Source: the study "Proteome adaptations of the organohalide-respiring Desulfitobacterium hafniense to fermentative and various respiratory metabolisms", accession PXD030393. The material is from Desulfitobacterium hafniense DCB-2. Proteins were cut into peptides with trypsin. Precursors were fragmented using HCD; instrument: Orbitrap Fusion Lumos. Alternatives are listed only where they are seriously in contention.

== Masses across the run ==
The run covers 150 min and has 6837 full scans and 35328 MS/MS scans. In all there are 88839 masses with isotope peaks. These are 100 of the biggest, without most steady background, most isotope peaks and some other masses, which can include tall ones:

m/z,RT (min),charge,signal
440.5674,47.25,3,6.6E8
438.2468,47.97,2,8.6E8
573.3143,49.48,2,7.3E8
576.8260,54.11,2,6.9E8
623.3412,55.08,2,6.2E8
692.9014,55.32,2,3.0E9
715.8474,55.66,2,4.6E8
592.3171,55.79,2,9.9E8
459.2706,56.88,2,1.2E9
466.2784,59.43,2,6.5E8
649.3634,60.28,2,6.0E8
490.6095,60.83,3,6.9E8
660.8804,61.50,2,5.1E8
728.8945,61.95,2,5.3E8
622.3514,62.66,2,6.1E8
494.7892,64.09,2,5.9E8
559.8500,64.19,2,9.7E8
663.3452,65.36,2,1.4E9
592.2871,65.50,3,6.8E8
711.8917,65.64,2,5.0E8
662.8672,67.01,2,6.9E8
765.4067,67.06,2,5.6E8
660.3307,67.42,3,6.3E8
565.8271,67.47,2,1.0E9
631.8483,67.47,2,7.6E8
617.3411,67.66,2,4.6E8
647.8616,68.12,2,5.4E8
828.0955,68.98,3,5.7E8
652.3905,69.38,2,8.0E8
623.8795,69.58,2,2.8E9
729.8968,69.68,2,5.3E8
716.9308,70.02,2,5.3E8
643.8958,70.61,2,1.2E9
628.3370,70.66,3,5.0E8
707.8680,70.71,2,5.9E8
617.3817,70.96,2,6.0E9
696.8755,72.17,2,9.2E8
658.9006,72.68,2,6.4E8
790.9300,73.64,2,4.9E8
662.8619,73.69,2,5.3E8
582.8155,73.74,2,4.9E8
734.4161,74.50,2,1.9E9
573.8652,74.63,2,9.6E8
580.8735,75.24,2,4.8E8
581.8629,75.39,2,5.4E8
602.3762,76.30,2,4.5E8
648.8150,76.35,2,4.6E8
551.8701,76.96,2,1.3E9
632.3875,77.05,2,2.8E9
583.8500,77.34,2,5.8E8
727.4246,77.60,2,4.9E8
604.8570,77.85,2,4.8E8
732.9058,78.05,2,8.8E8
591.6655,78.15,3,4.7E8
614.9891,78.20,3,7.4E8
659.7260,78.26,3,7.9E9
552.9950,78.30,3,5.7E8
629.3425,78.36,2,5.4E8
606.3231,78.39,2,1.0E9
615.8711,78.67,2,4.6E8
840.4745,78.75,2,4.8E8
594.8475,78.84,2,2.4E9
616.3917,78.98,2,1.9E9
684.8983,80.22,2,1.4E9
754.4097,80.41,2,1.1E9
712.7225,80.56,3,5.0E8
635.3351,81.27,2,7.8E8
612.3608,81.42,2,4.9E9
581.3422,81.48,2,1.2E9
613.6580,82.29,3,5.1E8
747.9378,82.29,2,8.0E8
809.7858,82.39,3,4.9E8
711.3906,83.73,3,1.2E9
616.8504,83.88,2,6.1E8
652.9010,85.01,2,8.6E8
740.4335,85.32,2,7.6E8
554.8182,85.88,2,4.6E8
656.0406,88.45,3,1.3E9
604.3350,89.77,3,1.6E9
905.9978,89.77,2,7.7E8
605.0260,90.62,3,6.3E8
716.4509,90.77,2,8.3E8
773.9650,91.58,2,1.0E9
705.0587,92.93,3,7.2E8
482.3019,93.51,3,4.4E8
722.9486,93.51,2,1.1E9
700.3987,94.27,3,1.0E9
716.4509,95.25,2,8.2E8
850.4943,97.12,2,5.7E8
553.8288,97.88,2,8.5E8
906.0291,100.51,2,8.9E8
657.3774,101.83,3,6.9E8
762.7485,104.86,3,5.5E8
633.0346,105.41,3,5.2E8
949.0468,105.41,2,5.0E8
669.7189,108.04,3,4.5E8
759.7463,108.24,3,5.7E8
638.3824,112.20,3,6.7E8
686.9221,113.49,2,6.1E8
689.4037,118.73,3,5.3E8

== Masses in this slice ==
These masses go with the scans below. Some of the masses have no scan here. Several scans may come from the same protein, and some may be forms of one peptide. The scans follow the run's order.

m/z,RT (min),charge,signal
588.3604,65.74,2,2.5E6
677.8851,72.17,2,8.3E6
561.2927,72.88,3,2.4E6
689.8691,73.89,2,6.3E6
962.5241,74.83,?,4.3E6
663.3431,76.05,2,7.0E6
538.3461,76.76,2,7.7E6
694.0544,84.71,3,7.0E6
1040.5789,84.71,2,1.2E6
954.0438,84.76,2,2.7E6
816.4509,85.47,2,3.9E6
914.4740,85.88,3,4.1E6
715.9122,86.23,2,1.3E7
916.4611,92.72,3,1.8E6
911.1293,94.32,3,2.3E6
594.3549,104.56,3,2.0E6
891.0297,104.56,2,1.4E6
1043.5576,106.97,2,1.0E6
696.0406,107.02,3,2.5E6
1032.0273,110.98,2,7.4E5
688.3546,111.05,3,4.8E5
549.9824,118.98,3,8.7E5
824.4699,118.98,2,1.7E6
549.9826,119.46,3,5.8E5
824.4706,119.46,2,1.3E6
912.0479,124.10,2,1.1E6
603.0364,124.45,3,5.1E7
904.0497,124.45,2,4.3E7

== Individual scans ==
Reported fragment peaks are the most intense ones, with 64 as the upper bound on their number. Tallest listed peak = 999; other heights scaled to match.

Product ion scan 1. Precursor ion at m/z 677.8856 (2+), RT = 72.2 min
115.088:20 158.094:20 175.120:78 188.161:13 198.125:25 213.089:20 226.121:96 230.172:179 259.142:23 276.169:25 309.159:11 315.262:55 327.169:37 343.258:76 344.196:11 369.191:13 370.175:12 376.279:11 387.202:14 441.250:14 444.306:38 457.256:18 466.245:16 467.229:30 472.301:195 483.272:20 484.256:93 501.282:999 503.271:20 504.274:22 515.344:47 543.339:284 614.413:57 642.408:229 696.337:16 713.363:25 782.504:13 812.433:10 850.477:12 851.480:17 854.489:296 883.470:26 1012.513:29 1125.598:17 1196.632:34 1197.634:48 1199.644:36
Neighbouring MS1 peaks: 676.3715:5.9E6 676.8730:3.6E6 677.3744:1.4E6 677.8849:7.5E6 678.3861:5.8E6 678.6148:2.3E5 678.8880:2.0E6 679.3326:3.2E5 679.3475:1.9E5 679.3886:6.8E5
Fragment ions:
- 175.120: y1
- 276.169: y2
- 501.282: y4
- 713.363: y6
- 812.433: y7
- 883.470: y8
- 1012.513: y9
- 343.258: b1
- 472.301: b2
- 543.339: b3
- 642.408: b4
- 854.489: b6
- 158.094: y1-NH3
- 259.142: y2-NH3
- 387.202: y3-NH3
- 483.272: y4-H2O
- 484.256: y4-NH3
- 696.337: y6-NH3
- 315.262: a1
- 444.306: a2
- 515.344: a3
- 614.413: a4
- 198.125: PQ-CO internal
- 213.089: PD internal
- 226.121: PQ internal
- 309.159: PQT-H2O internal
- 327.169: PQT internal
- 230.172: intact tag
Ranked matches:
1) [+229.1629]-LEAVPDPQTR - confident
Protein: Efflux transporter, RND family, MFP subunit (Dhaf_3233, B8G1J9)

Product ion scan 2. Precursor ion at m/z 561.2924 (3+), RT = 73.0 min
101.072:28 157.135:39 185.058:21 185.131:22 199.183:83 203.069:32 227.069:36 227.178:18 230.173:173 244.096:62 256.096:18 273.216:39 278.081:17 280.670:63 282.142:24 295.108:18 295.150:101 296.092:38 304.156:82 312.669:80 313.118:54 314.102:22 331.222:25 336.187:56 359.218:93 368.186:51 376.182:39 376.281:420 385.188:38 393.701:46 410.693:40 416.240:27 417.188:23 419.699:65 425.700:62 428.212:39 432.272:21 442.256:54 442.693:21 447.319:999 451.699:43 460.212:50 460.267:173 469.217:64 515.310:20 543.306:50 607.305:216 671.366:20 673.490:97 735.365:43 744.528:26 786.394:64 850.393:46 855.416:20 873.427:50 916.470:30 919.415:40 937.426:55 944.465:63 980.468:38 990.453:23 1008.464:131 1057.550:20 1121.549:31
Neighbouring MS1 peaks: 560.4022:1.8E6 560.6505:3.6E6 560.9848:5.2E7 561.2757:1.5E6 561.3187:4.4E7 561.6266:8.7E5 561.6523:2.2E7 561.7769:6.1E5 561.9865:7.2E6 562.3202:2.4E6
Fragment ions: no assignments
Ranked matches: unassigned

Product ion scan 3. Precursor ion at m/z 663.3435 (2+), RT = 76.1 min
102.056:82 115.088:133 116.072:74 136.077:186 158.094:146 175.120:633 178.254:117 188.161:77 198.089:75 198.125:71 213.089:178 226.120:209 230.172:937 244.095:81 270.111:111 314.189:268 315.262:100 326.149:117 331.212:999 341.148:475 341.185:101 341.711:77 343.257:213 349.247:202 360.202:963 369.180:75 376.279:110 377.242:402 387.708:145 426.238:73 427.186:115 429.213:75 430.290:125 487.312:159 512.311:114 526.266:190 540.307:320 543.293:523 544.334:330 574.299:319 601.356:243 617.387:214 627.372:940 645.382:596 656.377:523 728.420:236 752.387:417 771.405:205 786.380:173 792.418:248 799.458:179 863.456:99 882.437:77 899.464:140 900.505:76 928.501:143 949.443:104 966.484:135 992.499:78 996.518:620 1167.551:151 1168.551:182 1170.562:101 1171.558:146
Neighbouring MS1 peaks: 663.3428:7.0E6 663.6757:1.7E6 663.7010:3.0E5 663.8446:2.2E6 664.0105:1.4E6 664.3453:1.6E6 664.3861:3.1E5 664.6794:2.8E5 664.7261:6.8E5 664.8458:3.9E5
Fragment ions:
- 175.120: y1
- 360.202: y3
- 574.299: y5
- 786.380: y7
- 949.443: y8
- 377.242: b1
- 540.307: b2
- 752.387: b4
- 966.484: b6
- 158.094: y1-NH3
- 349.247: a1
- 512.311: a2
- 427.186: PDVD internal
- 136.077: imm Y
- 230.172: intact tag
Ranked matches:
1) [+229.1629]-FYPDVDGQR - confident
Protein: ABC transporter related (Dhaf_2922, B8FYM2)

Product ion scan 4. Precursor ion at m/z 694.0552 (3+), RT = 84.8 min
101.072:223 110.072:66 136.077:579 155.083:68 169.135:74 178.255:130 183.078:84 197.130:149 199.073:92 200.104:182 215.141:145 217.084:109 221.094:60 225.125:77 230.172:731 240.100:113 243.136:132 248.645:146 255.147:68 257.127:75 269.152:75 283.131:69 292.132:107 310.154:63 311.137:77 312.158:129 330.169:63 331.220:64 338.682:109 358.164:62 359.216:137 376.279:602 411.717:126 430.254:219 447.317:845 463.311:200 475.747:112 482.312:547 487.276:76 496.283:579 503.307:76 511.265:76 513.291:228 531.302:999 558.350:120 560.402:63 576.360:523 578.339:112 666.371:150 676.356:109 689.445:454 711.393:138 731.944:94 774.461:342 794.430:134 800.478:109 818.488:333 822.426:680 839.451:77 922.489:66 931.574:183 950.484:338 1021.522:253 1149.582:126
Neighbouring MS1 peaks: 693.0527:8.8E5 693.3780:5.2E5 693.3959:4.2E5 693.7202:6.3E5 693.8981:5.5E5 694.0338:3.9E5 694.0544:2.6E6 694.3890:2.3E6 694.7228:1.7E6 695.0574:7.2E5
Fragment ions:
- 376.279: y1
- 447.317: y2
- 576.360: y3
- 689.445: y4
- 818.488: y5
- 931.574: y6
- 359.216: b1
- 430.254: b2
- 531.302: b3
- 822.426: b5
- 950.484: b6
- 1021.522: b7
- 1149.582: b8
- 558.350: y3-H2O
- 800.478: y5-H2O
- 513.291: b3-H2O
- 676.356: b4-H2O
- 331.220: a1
- 503.307: a3
- 794.430: a5
- 922.489: a6
- 200.104: QA internal
- 215.141: LE-CO internal
- 225.125: LE-H2O internal
- 243.136: LE internal
- 257.127: QQ internal
- 292.132: YQ internal
- 101.072: imm Q
- 136.077: imm Y
- 230.172: intact tag
Ranked matches:
1) [+229.1629]-EATYQQAQLELEAK[+229.1629] - confident
Protein: Efflux transporter, RND family, MFP subunit (Dhaf_3233, B8G1J9)

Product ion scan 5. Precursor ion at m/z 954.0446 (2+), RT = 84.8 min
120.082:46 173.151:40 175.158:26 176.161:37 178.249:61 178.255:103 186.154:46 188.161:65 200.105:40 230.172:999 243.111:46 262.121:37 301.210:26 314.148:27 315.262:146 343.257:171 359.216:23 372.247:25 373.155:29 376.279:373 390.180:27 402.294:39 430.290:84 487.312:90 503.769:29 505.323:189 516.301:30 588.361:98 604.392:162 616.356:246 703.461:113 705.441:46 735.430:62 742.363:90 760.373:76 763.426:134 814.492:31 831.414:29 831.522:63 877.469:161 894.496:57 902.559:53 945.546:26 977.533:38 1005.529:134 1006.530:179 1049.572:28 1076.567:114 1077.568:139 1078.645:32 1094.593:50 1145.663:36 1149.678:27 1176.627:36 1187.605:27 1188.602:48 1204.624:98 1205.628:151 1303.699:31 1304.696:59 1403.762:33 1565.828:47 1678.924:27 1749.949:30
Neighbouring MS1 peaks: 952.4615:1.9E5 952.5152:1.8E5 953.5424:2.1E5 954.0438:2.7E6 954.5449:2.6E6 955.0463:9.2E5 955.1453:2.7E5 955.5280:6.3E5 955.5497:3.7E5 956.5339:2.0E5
Fragment ions:
- 376.279: y1
- 505.323: y2
- 604.392: y3
- 703.461: y4
- 831.522: y5
- 902.559: y6
- 343.257: b1
- 430.290: b2
- 487.312: b3
- 616.356: b4
- 763.426: b5
- 877.469: b6
- 1005.529: b7
- 1076.567: b8
- 1204.624: b9
- 1303.699: b10
- 814.492: y5-NH3
- 1403.762: y10-NH3
- 1187.605: b9-NH3
- 315.262: a1
- 402.294: a2
- 588.361: a4
- 735.430: a5
- 977.533: a7
- 1176.627: a9
- 200.105: QA internal
- 243.111: NQ internal
- 262.121: FN internal
- 314.148: NQA internal
- 390.180: FNQ internal
- 120.082: imm F
- 230.172: intact tag
- 1077.568: b8 iso1
Ranked matches:
1) [+229.1629]-LSGEFNQAQVVEK[+229.1629] - confident
Protein: Thioredoxin domain protein (Dhaf_0850, B8FX27)

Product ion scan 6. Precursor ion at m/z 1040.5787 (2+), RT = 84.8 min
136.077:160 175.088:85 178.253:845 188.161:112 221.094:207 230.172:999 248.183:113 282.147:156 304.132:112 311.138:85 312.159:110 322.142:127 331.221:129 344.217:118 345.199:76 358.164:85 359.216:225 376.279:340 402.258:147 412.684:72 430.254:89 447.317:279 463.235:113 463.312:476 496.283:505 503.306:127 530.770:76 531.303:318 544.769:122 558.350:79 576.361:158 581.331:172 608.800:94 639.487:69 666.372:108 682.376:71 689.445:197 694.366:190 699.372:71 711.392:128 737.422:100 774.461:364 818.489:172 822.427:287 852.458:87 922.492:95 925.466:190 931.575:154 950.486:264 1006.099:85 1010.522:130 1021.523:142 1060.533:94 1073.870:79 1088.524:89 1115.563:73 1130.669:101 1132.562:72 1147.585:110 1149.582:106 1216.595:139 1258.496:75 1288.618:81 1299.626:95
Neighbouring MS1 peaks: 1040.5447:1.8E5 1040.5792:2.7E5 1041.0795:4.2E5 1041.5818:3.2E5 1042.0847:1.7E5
Same neutral mass as scan 4, in a different charge state and at about the same time. The peaks in common include that scan's b7, b8, y1, y2, y3, y4, y5 and y6.
Fragment ions:
- 376.279: y1
- 447.317: y2
- 576.361: y3
- 689.445: y4
- 818.489: y5
- 931.575: y6
- 1130.669: y8
- 359.216: b1
- 430.254: b2
- 531.303: b3
- 694.366: b4
- 822.427: b5
- 950.486: b6
- 1021.523: b7
- 1149.582: b8
- 558.350: y3-H2O
- 1132.562: b8-NH3
- 331.221: a1
- 402.258: a2
- 503.306: a3
- 666.372: a4
- 922.492: a6
- 136.077: imm Y
- 230.172: intact tag
Ranked matches:
1) [+229.1629]-EATYQQAQLELEAK[+229.1629] - confident
Protein: Efflux transporter, RND family, MFP subunit (Dhaf_3233, B8G1J9)

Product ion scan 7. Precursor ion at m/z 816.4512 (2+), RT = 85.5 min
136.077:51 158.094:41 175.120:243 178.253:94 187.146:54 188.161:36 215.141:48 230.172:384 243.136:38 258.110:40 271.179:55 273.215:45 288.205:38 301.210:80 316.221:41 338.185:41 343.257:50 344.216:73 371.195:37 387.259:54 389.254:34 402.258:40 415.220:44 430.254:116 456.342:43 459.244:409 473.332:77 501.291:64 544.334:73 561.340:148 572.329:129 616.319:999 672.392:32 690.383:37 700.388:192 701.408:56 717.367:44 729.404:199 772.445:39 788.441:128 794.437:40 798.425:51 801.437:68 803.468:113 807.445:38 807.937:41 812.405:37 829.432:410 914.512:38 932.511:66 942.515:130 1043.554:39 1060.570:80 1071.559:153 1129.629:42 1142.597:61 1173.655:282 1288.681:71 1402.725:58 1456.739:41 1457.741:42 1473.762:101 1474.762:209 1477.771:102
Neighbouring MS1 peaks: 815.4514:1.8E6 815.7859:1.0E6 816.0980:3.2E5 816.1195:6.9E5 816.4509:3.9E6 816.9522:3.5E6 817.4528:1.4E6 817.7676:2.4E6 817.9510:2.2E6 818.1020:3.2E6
Fragment ions:
- 175.120: y1
- 288.205: y2
- 389.254: y3
- 561.340: y5
- 690.383: y6
- 803.468: y7
- 932.511: y8
- 1060.570: y9
- 1173.655: y10
- 1288.681: y11
- 344.216: b1
- 459.244: b2
- 572.329: b3
- 700.388: b4
- 829.432: b5
- 942.515: b6
- 1071.559: b7
- 1142.597: b8
- 158.094: y1-NH3
- 271.179: y2-NH3
- 1043.554: y9-NH3
- 812.405: b5-NH3
- 316.221: a1
- 544.334: a3
- 672.392: a4
- 801.437: a5
- 807.445: precursor-H2O^2
- 807.937: precursor-NH3^2
- 187.146: TI-CO internal
- 215.141: TI internal
- 243.136: EI internal
- 258.110: QE internal
- 371.195: LQE internal
- 415.220: IEAT internal
- 230.172: intact tag
Ranked matches:
1) [+229.1629]-NDLQEIEATTIR - confident
Protein: FlgN family protein (Dhaf_4196, B8FTW1)

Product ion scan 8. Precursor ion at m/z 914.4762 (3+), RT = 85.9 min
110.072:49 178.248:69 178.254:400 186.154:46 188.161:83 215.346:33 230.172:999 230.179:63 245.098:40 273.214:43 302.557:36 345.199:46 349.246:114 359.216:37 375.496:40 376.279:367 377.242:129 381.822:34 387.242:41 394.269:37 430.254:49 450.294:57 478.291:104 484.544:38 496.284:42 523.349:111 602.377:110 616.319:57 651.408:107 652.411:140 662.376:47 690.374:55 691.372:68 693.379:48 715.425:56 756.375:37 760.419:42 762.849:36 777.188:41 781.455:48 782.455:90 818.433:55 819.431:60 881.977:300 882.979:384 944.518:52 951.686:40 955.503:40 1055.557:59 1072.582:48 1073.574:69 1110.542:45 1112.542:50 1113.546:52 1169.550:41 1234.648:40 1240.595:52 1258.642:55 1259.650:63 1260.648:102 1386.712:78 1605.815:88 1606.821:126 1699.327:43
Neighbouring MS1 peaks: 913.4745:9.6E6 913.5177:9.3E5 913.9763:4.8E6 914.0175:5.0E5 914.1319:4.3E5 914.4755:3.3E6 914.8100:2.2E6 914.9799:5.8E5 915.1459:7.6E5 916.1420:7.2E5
Fragment ions: no assignments
Ranked matches: no confident match

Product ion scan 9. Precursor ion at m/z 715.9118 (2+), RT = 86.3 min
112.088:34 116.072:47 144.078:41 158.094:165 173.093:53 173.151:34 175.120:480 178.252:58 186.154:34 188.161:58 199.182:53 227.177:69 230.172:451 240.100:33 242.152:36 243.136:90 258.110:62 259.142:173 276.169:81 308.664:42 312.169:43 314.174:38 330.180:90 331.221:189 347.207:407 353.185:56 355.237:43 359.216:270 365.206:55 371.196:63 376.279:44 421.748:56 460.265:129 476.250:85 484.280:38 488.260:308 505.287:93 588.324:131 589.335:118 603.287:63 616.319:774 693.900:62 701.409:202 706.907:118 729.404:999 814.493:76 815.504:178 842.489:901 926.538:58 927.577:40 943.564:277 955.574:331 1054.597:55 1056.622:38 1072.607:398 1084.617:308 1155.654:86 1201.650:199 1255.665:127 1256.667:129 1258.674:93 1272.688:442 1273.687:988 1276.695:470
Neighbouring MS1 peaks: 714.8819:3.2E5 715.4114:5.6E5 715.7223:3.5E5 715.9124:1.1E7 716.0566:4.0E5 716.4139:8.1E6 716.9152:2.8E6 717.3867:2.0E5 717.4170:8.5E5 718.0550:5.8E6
Fragment ions:
- 175.120: y1
- 276.169: y2
- 347.207: y3
- 476.250: y4
- 589.335: y5
- 815.504: y7
- 943.564: y8
- 1072.607: y9
- 359.216: b1
- 488.260: b2
- 616.319: b3
- 729.404: b4
- 842.489: b5
- 955.574: b6
- 1084.617: b7
- 1155.654: b8
- 158.094: y1-NH3
- 259.142: y2-NH3
- 330.180: y3-NH3
- 926.538: y8-NH3
- 1054.597: y9-H2O
- 331.221: a1
- 460.265: a2
- 588.324: a3
- 701.409: a4
- 814.493: a5
- 927.577: a6
- 1056.622: a7
- 706.907: precursor-H2O^2
- 173.093: AT internal
- 199.182: LL-CO internal
- 227.177: LL internal
- 240.100: EQ-H2O internal
- 242.152: QL internal
- 243.136: LE internal
- 258.110: EQ internal
- 314.174: LEA internal
- 353.185: EQL-H2O internal
- 355.237: QLL internal
- 371.196: EQL internal
- 484.280: EQLL internal
- 112.088: imm R-NH3
- 230.172: intact tag
Ranked matches:
1) [+229.1629]-EEQLLLEATR - confident
Protein: FlgN family protein (Dhaf_4196, B8FTW1)

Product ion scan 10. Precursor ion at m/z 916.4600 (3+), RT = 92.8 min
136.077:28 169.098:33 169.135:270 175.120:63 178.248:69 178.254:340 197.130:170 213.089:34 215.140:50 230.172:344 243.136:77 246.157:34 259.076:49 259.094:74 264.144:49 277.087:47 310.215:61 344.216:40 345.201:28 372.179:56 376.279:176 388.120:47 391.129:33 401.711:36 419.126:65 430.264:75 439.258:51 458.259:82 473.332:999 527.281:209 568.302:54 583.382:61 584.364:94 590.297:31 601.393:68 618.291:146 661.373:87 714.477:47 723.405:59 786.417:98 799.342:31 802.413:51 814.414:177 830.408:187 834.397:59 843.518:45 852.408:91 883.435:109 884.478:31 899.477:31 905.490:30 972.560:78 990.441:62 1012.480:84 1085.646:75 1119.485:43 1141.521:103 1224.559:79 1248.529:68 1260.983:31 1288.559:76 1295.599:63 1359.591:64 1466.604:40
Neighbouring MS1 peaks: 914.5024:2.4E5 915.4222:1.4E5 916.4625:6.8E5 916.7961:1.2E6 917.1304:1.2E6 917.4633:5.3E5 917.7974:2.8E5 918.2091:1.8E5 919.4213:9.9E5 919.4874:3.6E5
Fragment ions:
- 376.279: y1
- 473.332: y2
- 601.393: y3
- 714.477: y4
- 843.518: y5
- 972.560: y6
- 1085.646: y7
- 344.216: b1
- 458.259: b2
- 618.291: b3
- 830.408: b5
- 990.441: b6
- 1119.485: b7
- 1248.529: b8
- 1466.604: b10
- 583.382: y3-H2O
- 584.364: y3-NH3
- 430.264: a2
- 590.297: a3
- 802.413: a5
- 310.215: PVL internal
- 372.179: LEE internal
- 419.126: C[+57.0215]EE internal
- 439.258: PVLE internal
- 568.302: PVLEE internal
- 230.172: intact tag
Ranked matches:
1) [+229.1629]-NNC[+57.0215]P[+15.9949]VC[+57.0215]EEM[+15.9949]APVLEELQPK[+229.1629] - likely
Protein: Thioredoxin domain protein (Dhaf_0850, B8FX27), if the peptide is right

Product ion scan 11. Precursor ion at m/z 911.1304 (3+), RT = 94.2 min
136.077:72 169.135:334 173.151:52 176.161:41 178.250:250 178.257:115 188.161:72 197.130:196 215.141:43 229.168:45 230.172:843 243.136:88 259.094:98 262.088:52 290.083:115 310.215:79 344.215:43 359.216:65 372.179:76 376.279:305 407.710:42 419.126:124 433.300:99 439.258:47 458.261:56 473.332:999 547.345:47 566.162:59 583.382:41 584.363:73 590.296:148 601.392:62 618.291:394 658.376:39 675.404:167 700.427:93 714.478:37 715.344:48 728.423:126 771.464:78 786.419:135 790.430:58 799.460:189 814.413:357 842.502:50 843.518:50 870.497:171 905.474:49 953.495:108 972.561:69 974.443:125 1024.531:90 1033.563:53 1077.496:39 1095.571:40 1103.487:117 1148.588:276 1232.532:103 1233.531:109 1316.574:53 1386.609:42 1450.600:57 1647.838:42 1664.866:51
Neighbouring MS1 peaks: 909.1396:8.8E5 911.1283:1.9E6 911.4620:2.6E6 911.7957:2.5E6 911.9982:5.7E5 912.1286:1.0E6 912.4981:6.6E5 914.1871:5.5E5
Fragment ions:
- 376.279: y1
- 473.332: y2
- 601.392: y3
- 714.478: y4
- 843.518: y5
- 972.561: y6
- 344.215: b1
- 458.261: b2
- 618.291: b3
- 715.344: b4
- 814.413: b5
- 974.443: b6
- 1103.487: b7
- 1232.532: b8
- 1450.600: b10
- 583.382: y3-H2O
- 584.363: y3-NH3
- 1386.609: b10-CH4SO
- 590.296: a3
- 786.419: a5
- 310.215: PVL internal
- 372.179: LEE internal
- 419.126: C[+57.0215]EE internal
- 439.258: PVLE internal
- 566.162: C[+57.0215]EEM[+15.9949] internal
- 230.172: intact tag
- 1233.531: b8 iso1
Ranked matches:
1) [+229.1629]-NNC[+57.0215]PVC[+57.0215]EEM[+15.9949]APVLEELQPK[+229.1629] - confident
Protein: Thioredoxin domain protein (Dhaf_0850, B8FX27)

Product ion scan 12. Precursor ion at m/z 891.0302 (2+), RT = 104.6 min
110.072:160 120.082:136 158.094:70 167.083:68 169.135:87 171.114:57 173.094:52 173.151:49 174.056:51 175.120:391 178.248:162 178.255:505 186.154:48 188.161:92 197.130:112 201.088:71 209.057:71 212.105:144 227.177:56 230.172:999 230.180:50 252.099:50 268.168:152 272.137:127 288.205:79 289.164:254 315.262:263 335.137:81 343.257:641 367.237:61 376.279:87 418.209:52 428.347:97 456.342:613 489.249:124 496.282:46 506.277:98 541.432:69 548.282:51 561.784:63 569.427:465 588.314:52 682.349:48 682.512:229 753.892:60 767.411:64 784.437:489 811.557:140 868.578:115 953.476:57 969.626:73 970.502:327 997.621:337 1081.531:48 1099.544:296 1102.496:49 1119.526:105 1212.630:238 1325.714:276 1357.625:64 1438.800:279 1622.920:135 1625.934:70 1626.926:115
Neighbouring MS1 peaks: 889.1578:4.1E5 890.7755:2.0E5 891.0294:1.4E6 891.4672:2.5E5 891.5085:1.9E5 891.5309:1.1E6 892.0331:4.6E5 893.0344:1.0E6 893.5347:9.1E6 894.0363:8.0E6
Fragment ions:
- 175.120: y1
- 289.164: y2
- 418.209: y3
- 588.314: y5
- 784.437: y7
- 970.502: y9
- 1099.544: y10
- 1212.630: y11
- 1325.714: y12
- 1438.800: y13
- 343.257: b1
- 456.342: b2
- 569.427: b3
- 682.512: b4
- 811.557: b5
- 868.578: b6
- 997.621: b7
- 158.094: y1-NH3
- 272.137: y2-NH3
- 767.411: y7-NH3
- 953.476: y9-NH3
- 1081.531: y10-H2O
- 315.262: a1
- 428.347: a2
- 541.432: a3
- 969.626: a7
- 169.135: PV-CO internal
- 171.114: VA internal
- 197.130: PV internal
- 227.177: LL internal
- 268.168: PVA internal
- 367.237: PVAV internal
- 496.282: PVAVE internal
- 230.172: intact tag
Ranked matches:
1) [+229.1629]-LLLIEGEPVAVENR - confident
Protein: Transcriptional regulator, GntR family (Dhaf_2570, B8FV88)

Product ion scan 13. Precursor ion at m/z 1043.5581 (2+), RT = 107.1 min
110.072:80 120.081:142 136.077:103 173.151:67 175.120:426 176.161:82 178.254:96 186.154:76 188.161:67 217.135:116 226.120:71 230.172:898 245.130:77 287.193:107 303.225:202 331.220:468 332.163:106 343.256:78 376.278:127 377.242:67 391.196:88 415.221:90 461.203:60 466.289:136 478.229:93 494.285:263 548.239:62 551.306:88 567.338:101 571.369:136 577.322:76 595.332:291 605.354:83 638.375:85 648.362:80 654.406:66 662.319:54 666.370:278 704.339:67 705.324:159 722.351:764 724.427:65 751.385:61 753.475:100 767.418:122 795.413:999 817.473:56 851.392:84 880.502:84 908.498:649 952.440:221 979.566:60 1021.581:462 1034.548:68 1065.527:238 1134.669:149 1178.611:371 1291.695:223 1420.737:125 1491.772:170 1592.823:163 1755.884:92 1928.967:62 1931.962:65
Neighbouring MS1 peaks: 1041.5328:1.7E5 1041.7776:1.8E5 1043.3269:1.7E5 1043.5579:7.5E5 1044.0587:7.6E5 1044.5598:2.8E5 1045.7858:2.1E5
Fragment ions:
- 175.120: y1
- 391.196: y3
- 478.229: y4
- 722.351: y6
- 851.392: y7
- 952.440: y8
- 1065.527: y9
- 1178.611: y10
- 1291.695: y11
- 1420.737: y12
- 1491.772: y13
- 1592.823: y14
- 1755.884: y15
- 331.220: b1
- 494.285: b2
- 595.332: b3
- 666.370: b4
- 795.413: b5
- 908.498: b6
- 1021.581: b7
- 1134.669: b8
- 461.203: y4-NH3
- 704.339: y6-H2O
- 705.324: y6-NH3
- 577.322: b3-H2O
- 648.362: b4-H2O
- 303.225: a1
- 466.289: a2
- 567.338: a3
- 638.375: a4
- 767.418: a5
- 880.502: a6
- 1034.548: precursor-H2O^2
- 217.135: PF-CO internal
- 245.130: PF internal
- 332.163: PFS internal
- 415.221: TAEI internal
- 548.239: PFSSE internal
- 120.081: imm F
- 136.077: imm Y
- 230.172: intact tag
Ranked matches:
1) [+229.1629]-TYTAEILITEPFSSER - confident
Protein: Efflux transporter, RND family, MFP subunit (Dhaf_3233, B8G1J9)

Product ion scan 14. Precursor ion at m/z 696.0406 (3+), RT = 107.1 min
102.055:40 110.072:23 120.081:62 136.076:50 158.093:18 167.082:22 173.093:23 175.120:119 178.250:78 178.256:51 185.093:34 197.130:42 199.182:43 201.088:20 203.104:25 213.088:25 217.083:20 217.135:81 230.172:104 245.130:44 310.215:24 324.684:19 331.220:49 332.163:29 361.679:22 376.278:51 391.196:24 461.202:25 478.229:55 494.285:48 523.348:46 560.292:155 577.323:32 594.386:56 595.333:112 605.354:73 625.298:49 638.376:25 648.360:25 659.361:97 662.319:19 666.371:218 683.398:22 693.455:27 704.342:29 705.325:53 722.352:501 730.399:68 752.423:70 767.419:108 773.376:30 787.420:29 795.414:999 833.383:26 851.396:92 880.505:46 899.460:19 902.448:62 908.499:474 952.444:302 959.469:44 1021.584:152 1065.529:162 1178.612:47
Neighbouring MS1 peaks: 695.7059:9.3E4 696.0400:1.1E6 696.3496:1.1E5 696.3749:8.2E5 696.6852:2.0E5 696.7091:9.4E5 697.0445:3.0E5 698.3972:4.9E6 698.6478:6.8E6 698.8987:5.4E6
The same neutral mass as scan 13, at another charge and at about the same time. The peaks in common include that scan's y1, y3, y4, y6, y7, y8, y9 and y10.
Fragment ions:
- 175.120: y1
- 391.196: y3
- 478.229: y4
- 625.298: y5
- 722.352: y6
- 361.679: y6^2
- 851.396: y7
- 952.444: y8
- 1065.529: y9
- 1178.612: y10
- 331.220: b1
- 494.285: b2
- 595.333: b3
- 666.371: b4
- 795.414: b5
- 908.499: b6
- 1021.584: b7
- 158.093: y1-NH3
- 461.202: y4-NH3
- 704.342: y6-H2O
- 705.325: y6-NH3
- 833.383: y7-H2O
- 577.323: b3-H2O
- 648.360: b4-H2O
- 638.376: a4
- 767.419: a5
- 880.505: a6
- 173.093: TA internal
- 201.088: AE internal
- 217.083: SE internal
- 217.135: PF-CO internal
- 245.130: PF internal
- 332.163: PFS internal
- 102.055: imm E
- 120.081: imm F
- 136.076: imm Y
- 230.172: intact tag
Ranked matches:
1) [+229.1629]-TYTAEILITEPFSSER - confident
Protein: Efflux transporter, RND family, MFP subunit (Dhaf_3233, B8G1J9)

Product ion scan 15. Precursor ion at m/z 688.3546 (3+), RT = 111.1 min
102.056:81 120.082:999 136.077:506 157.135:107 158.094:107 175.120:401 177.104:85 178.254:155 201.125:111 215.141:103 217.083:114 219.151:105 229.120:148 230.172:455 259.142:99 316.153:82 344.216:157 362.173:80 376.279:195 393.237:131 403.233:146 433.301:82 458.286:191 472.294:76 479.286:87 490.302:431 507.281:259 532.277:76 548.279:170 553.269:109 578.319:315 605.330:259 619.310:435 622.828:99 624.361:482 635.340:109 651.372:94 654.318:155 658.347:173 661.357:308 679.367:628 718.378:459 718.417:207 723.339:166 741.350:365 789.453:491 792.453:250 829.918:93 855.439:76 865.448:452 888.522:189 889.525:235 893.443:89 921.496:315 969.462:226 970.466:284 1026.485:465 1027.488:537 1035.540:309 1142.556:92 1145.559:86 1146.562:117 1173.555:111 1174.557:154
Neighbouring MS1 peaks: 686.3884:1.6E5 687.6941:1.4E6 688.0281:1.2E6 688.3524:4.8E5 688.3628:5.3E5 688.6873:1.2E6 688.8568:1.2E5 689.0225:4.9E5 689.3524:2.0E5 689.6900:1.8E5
Fragment ions:
- 175.120: y1
- 403.233: y3
- 532.277: y4
- 619.310: y5
- 718.378: y6
- 865.448: y7
- 1142.556: y9
- 344.216: b1
- 507.281: b2
- 578.319: b3
- 679.367: b4
- 792.453: b5
- 921.496: b6
- 1035.540: b7
- 158.094: y1-NH3
- 661.357: b4-H2O
- 479.286: a2
- 651.372: a4
- 201.125: EV-CO internal
- 215.141: TL internal
- 217.083: SE internal
- 229.120: EV internal
- 316.153: VSE internal
- 102.056: imm E
- 120.082: imm F
- 136.077: imm Y
- 230.172: intact tag
Ranked matches:
1) [+229.1629]-NYATLENYFVSEVER - confident
Protein: ABC transporter related (Dhaf_2922, B8FYM2)

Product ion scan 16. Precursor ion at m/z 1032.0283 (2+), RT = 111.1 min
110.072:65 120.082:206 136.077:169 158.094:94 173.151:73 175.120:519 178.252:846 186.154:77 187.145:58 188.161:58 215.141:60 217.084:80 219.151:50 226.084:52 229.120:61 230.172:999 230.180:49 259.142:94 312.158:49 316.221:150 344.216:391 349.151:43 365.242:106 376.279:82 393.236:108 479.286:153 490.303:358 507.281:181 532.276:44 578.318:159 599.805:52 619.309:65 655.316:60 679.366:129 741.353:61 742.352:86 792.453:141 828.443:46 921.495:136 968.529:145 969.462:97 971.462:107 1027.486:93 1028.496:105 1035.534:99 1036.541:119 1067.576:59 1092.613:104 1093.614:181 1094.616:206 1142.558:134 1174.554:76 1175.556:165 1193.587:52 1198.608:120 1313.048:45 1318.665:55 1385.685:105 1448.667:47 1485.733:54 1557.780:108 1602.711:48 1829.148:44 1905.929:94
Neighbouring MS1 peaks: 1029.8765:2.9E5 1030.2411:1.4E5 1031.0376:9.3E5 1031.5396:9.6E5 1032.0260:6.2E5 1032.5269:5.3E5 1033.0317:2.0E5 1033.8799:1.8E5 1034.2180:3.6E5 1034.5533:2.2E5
Same neutral mass as scan 15, at another charge and at about the same time. The peaks in common include scan 15's b4, b5, b6, b7, y1, y4, y5 and y9.
Fragment ions:
- 175.120: y1
- 532.276: y4
- 619.309: y5
- 1142.558: y9
- 1485.733: y12
- 344.216: b1
- 507.281: b2
- 578.318: b3
- 679.366: b4
- 792.453: b5
- 921.495: b6
- 1035.534: b7
- 1198.608: b8
- 158.094: y1-NH3
- 316.221: a1
- 479.286: a2
- 120.082: imm F
- 136.077: imm Y
- 230.172: intact tag
- 1036.541: b7 iso1
Ranked matches:
1) [+229.1629]-NYATLENYFVSEVER - confident
Protein: ABC transporter related (Dhaf_2922, B8FYM2)

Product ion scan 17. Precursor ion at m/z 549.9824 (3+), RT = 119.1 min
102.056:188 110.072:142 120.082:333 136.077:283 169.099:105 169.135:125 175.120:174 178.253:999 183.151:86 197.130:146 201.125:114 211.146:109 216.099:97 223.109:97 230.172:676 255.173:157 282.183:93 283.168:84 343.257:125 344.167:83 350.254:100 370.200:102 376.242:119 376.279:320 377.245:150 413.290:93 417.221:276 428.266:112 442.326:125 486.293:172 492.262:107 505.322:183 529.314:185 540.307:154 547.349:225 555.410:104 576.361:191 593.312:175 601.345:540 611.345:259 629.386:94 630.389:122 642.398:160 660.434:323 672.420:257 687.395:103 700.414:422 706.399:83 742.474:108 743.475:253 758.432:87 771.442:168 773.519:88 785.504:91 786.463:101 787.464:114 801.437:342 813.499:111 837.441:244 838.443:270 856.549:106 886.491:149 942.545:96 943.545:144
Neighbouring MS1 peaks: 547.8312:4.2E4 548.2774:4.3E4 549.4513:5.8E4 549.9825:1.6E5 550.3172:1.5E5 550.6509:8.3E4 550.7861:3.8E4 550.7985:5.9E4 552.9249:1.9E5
Fragment ions:
- 175.120: y1
- 492.262: y4
- 593.312: y5
- 706.399: y6
- 343.257: b1
- 601.345: b3
- 700.414: b4
- 813.499: b5
- 942.545: b6
- 428.266: y4-CH4SO
- 529.314: y5-CH4SO
- 642.398: y6-CH4SO
- 771.442: y7-CH4SO
- 672.420: a4
- 785.504: a5
- 102.056: imm E
- 230.172: intact tag
Ranked matches:
1) [+229.1629]-IEEVLELTGM[+15.9949]LR - confident
Protein: ABC transporter related (Dhaf_2922, B8FYM2)

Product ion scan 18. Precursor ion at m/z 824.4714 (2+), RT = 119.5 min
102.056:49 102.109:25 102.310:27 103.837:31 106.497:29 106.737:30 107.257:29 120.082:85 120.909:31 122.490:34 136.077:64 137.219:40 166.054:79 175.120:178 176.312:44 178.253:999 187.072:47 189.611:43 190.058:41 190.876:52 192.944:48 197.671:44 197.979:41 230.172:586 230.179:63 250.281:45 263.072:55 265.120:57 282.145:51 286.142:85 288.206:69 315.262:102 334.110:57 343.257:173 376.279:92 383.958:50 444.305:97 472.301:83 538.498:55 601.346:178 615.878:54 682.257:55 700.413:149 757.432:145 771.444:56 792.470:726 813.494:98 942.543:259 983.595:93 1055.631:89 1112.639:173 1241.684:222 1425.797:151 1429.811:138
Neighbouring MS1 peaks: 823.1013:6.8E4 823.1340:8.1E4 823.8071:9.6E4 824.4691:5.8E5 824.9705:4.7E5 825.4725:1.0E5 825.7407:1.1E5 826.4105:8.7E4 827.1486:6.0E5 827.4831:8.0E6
The same neutral mass as scan 17, at another charge and at about the same time. The peaks in common include scan 17's b1, b3, b4, b5, b6 and y1.
Fragment ions:
- 175.120: y1
- 288.206: y2
- 343.257: b1
- 472.301: b2
- 601.346: b3
- 700.413: b4
- 813.494: b5
- 942.543: b6
- 1055.631: b7
- 771.444: y7-CH4SO
- 983.595: y9-CH4SO
- 1112.639: y10-CH4SO
- 1241.684: y11-CH4SO
- 315.262: a1
- 444.305: a2
- 792.470: precursor-CH4SO^2
- 102.056: imm E
- 230.172: intact tag
Ranked matches:
1) [+229.1629]-IEEVLELTGM[+15.9949]LR - probable
Protein: ABC transporter related (Dhaf_2922, B8FYM2)

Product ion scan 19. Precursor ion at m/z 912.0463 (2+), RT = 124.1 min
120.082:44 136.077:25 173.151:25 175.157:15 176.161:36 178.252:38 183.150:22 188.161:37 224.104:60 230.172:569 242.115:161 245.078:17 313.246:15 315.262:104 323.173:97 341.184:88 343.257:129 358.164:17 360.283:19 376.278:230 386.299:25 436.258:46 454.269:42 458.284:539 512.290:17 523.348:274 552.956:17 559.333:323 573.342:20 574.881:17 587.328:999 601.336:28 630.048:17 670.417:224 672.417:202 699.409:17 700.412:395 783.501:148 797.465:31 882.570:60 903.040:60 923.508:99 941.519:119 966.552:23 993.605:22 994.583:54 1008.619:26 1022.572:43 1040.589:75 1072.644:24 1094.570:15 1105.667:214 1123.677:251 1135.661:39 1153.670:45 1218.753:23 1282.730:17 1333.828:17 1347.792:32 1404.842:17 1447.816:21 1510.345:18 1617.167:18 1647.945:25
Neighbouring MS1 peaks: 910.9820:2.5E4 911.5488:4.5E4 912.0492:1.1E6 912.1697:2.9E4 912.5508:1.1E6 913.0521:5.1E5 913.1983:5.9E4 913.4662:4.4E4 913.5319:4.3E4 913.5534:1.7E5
Fragment ions:
- 376.278: y1
- 523.348: y2
- 670.417: y3
- 783.501: y4
- 882.570: y5
- 1123.677: y7
- 343.257: b1
- 458.284: b2
- 587.328: b3
- 700.412: b4
- 941.519: b6
- 1040.589: b7
- 1153.670: b8
- 1447.816: b10
- 993.605: y6-NH3
- 1347.792: y9-H2O
- 923.508: b6-H2O
- 1022.572: b7-H2O
- 1135.661: b8-H2O
- 1282.730: b9-H2O
- 315.262: a1
- 559.333: a3
- 672.417: a4
- 903.040: precursor-H2O^2
- 242.115: P[+15.9949]Q internal
- 245.078: DE internal
- 341.184: P[+15.9949]QV internal
- 358.164: DEI internal
- 454.269: IP[+15.9949]QV internal
- 601.336: P[+15.9949]QVLF internal
- 120.082: imm F
- 230.172: intact tag
Ranked matches:
1) [+229.1629]-LDEIP[+15.9949]QVLFFK[+229.1629] - likely
Protein: Thioredoxin domain protein (Dhaf_0850, B8FX27), if the peptide is right

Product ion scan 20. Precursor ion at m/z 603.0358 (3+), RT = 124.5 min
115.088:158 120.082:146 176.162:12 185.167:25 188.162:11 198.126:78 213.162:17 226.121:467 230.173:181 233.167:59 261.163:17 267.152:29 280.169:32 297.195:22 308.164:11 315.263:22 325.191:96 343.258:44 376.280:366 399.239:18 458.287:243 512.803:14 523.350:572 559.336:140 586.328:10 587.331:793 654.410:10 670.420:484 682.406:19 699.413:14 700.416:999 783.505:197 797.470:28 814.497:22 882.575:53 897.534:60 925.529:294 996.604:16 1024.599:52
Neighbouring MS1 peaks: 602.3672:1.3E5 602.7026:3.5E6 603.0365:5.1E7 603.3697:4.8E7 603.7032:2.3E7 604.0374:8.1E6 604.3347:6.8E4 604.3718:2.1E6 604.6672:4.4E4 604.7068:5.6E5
Fragment ions:
- 376.280: y1
- 523.350: y2
- 670.420: y3
- 783.505: y4
- 882.575: y5
- 343.258: b1
- 458.287: b2
- 587.331: b3
- 700.416: b4
- 797.470: b5
- 925.529: b6
- 1024.599: b7
- 682.406: b4-H2O
- 315.263: a1
- 559.336: a3
- 897.534: a6
- 996.604: a7
- 185.167: VL-CO internal
- 198.126: PQ-CO internal
- 213.162: VL internal
- 226.121: PQ internal
- 233.167: LF-CO internal
- 261.163: LF internal
- 325.191: PQV internal
- 120.082: imm F
- 230.173: intact tag
Ranked matches:
1) [+229.1629]-LDEIPQVLFFK[+229.1629] - confident
Protein: Thioredoxin domain protein (Dhaf_0850, B8FX27)

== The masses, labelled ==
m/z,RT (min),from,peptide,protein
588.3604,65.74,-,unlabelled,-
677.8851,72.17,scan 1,[+229.1629]-LEAVPDPQTR,"Efflux transporter, RND family, MFP subunit (B8G1J9)"
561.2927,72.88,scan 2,unlabelled,-
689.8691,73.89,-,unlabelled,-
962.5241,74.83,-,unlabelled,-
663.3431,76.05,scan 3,[+229.1629]-FYPDVDGQR,ABC transporter related (B8FYM2)
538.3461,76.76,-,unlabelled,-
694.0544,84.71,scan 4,[+229.1629]-EATYQQAQLELEAK[+229.1629],"Efflux transporter, RND family, MFP subunit (B8G1J9)"
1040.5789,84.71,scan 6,[+229.1629]-EATYQQAQLELEAK[+229.1629],"Efflux transporter, RND family, MFP subunit (B8G1J9)"
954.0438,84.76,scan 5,[+229.1629]-LSGEFNQAQVVEK[+229.1629],Thioredoxin domain protein (B8FX27)
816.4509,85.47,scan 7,[+229.1629]-NDLQEIEATTIR,FlgN family protein (B8FTW1)
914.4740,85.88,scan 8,unlabelled,-
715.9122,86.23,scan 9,[+229.1629]-EEQLLLEATR,FlgN family protein (B8FTW1)
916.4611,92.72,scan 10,[+229.1629]-NNC[+57.0215]P[+15.9949]VC[+57.0215]EEM[+15.9949]APVLEELQPK[+229.1629] (uncertain),"Thioredoxin domain protein (B8FX27), if the peptide is right"
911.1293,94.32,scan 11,[+229.1629]-NNC[+57.0215]PVC[+57.0215]EEM[+15.9949]APVLEELQPK[+229.1629],Thioredoxin domain protein (B8FX27)
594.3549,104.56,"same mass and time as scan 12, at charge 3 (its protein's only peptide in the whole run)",[+229.1629]-LLLIEGEPVAVENR,"Transcriptional regulator, GntR family (B8FV88) (rests on one peptide)"
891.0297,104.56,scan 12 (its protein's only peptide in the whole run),[+229.1629]-LLLIEGEPVAVENR,"Transcriptional regulator, GntR family (B8FV88) (rests on one peptide)"
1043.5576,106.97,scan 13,[+229.1629]-TYTAEILITEPFSSER,"Efflux transporter, RND family, MFP subunit (B8G1J9)"
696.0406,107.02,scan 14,[+229.1629]-TYTAEILITEPFSSER,"Efflux transporter, RND family, MFP subunit (B8G1J9)"
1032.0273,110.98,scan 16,[+229.1629]-NYATLENYFVSEVER,ABC transporter related (B8FYM2)
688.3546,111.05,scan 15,[+229.1629]-NYATLENYFVSEVER,ABC transporter related (B8FYM2)
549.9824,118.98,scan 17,[+229.1629]-IEEVLELTGM[+15.9949]LR,ABC transporter related (B8FYM2)
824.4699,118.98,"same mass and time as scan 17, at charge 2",[+229.1629]-IEEVLELTGM[+15.9949]LR,ABC transporter related (B8FYM2)
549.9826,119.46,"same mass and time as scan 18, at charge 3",[+229.1629]-IEEVLELTGM[+15.9949]LR,ABC transporter related (B8FYM2)
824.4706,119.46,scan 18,[+229.1629]-IEEVLELTGM[+15.9949]LR,ABC transporter related (B8FYM2)
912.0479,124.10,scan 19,[+229.1629]-LDEIP[+15.9949]QVLFFK[+229.1629] (uncertain),"Thioredoxin domain protein (B8FX27), if the peptide is right"
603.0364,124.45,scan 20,[+229.1629]-LDEIPQVLFFK[+229.1629],Thioredoxin domain protein (B8FX27)
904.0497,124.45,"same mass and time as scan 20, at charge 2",[+229.1629]-LDEIPQVLFFK[+229.1629],Thioredoxin domain protein (B8FX27)

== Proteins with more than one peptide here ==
- Scans 1, 4, 6, 13 and 14: 3 peptides of Efflux transporter, RND family, MFP subunit (Dhaf_3233, B8G1J9). These scans cover residues 152-165 and 243-268 of its 361 residues.
- Scans 3, 15, 16, 17 and 18: 3 peptides of ABC transporter related (Dhaf_2922, B8FYM2). These scans cover residues 104-124 and 223-237 of its 247 residues.
- Scans 5, 11 and 20: 3 peptides of Thioredoxin domain protein (Dhaf_0850, B8FX27). These scans cover residues 29-47, 71-81 and 89-101 of its 110 residues. Scans 10 and 19 may belong here too.
- Scans 7 and 9: 2 peptides of FlgN family protein (Dhaf_4196, B8FTW1). These scans cover residues 35-56 of its 159 residues.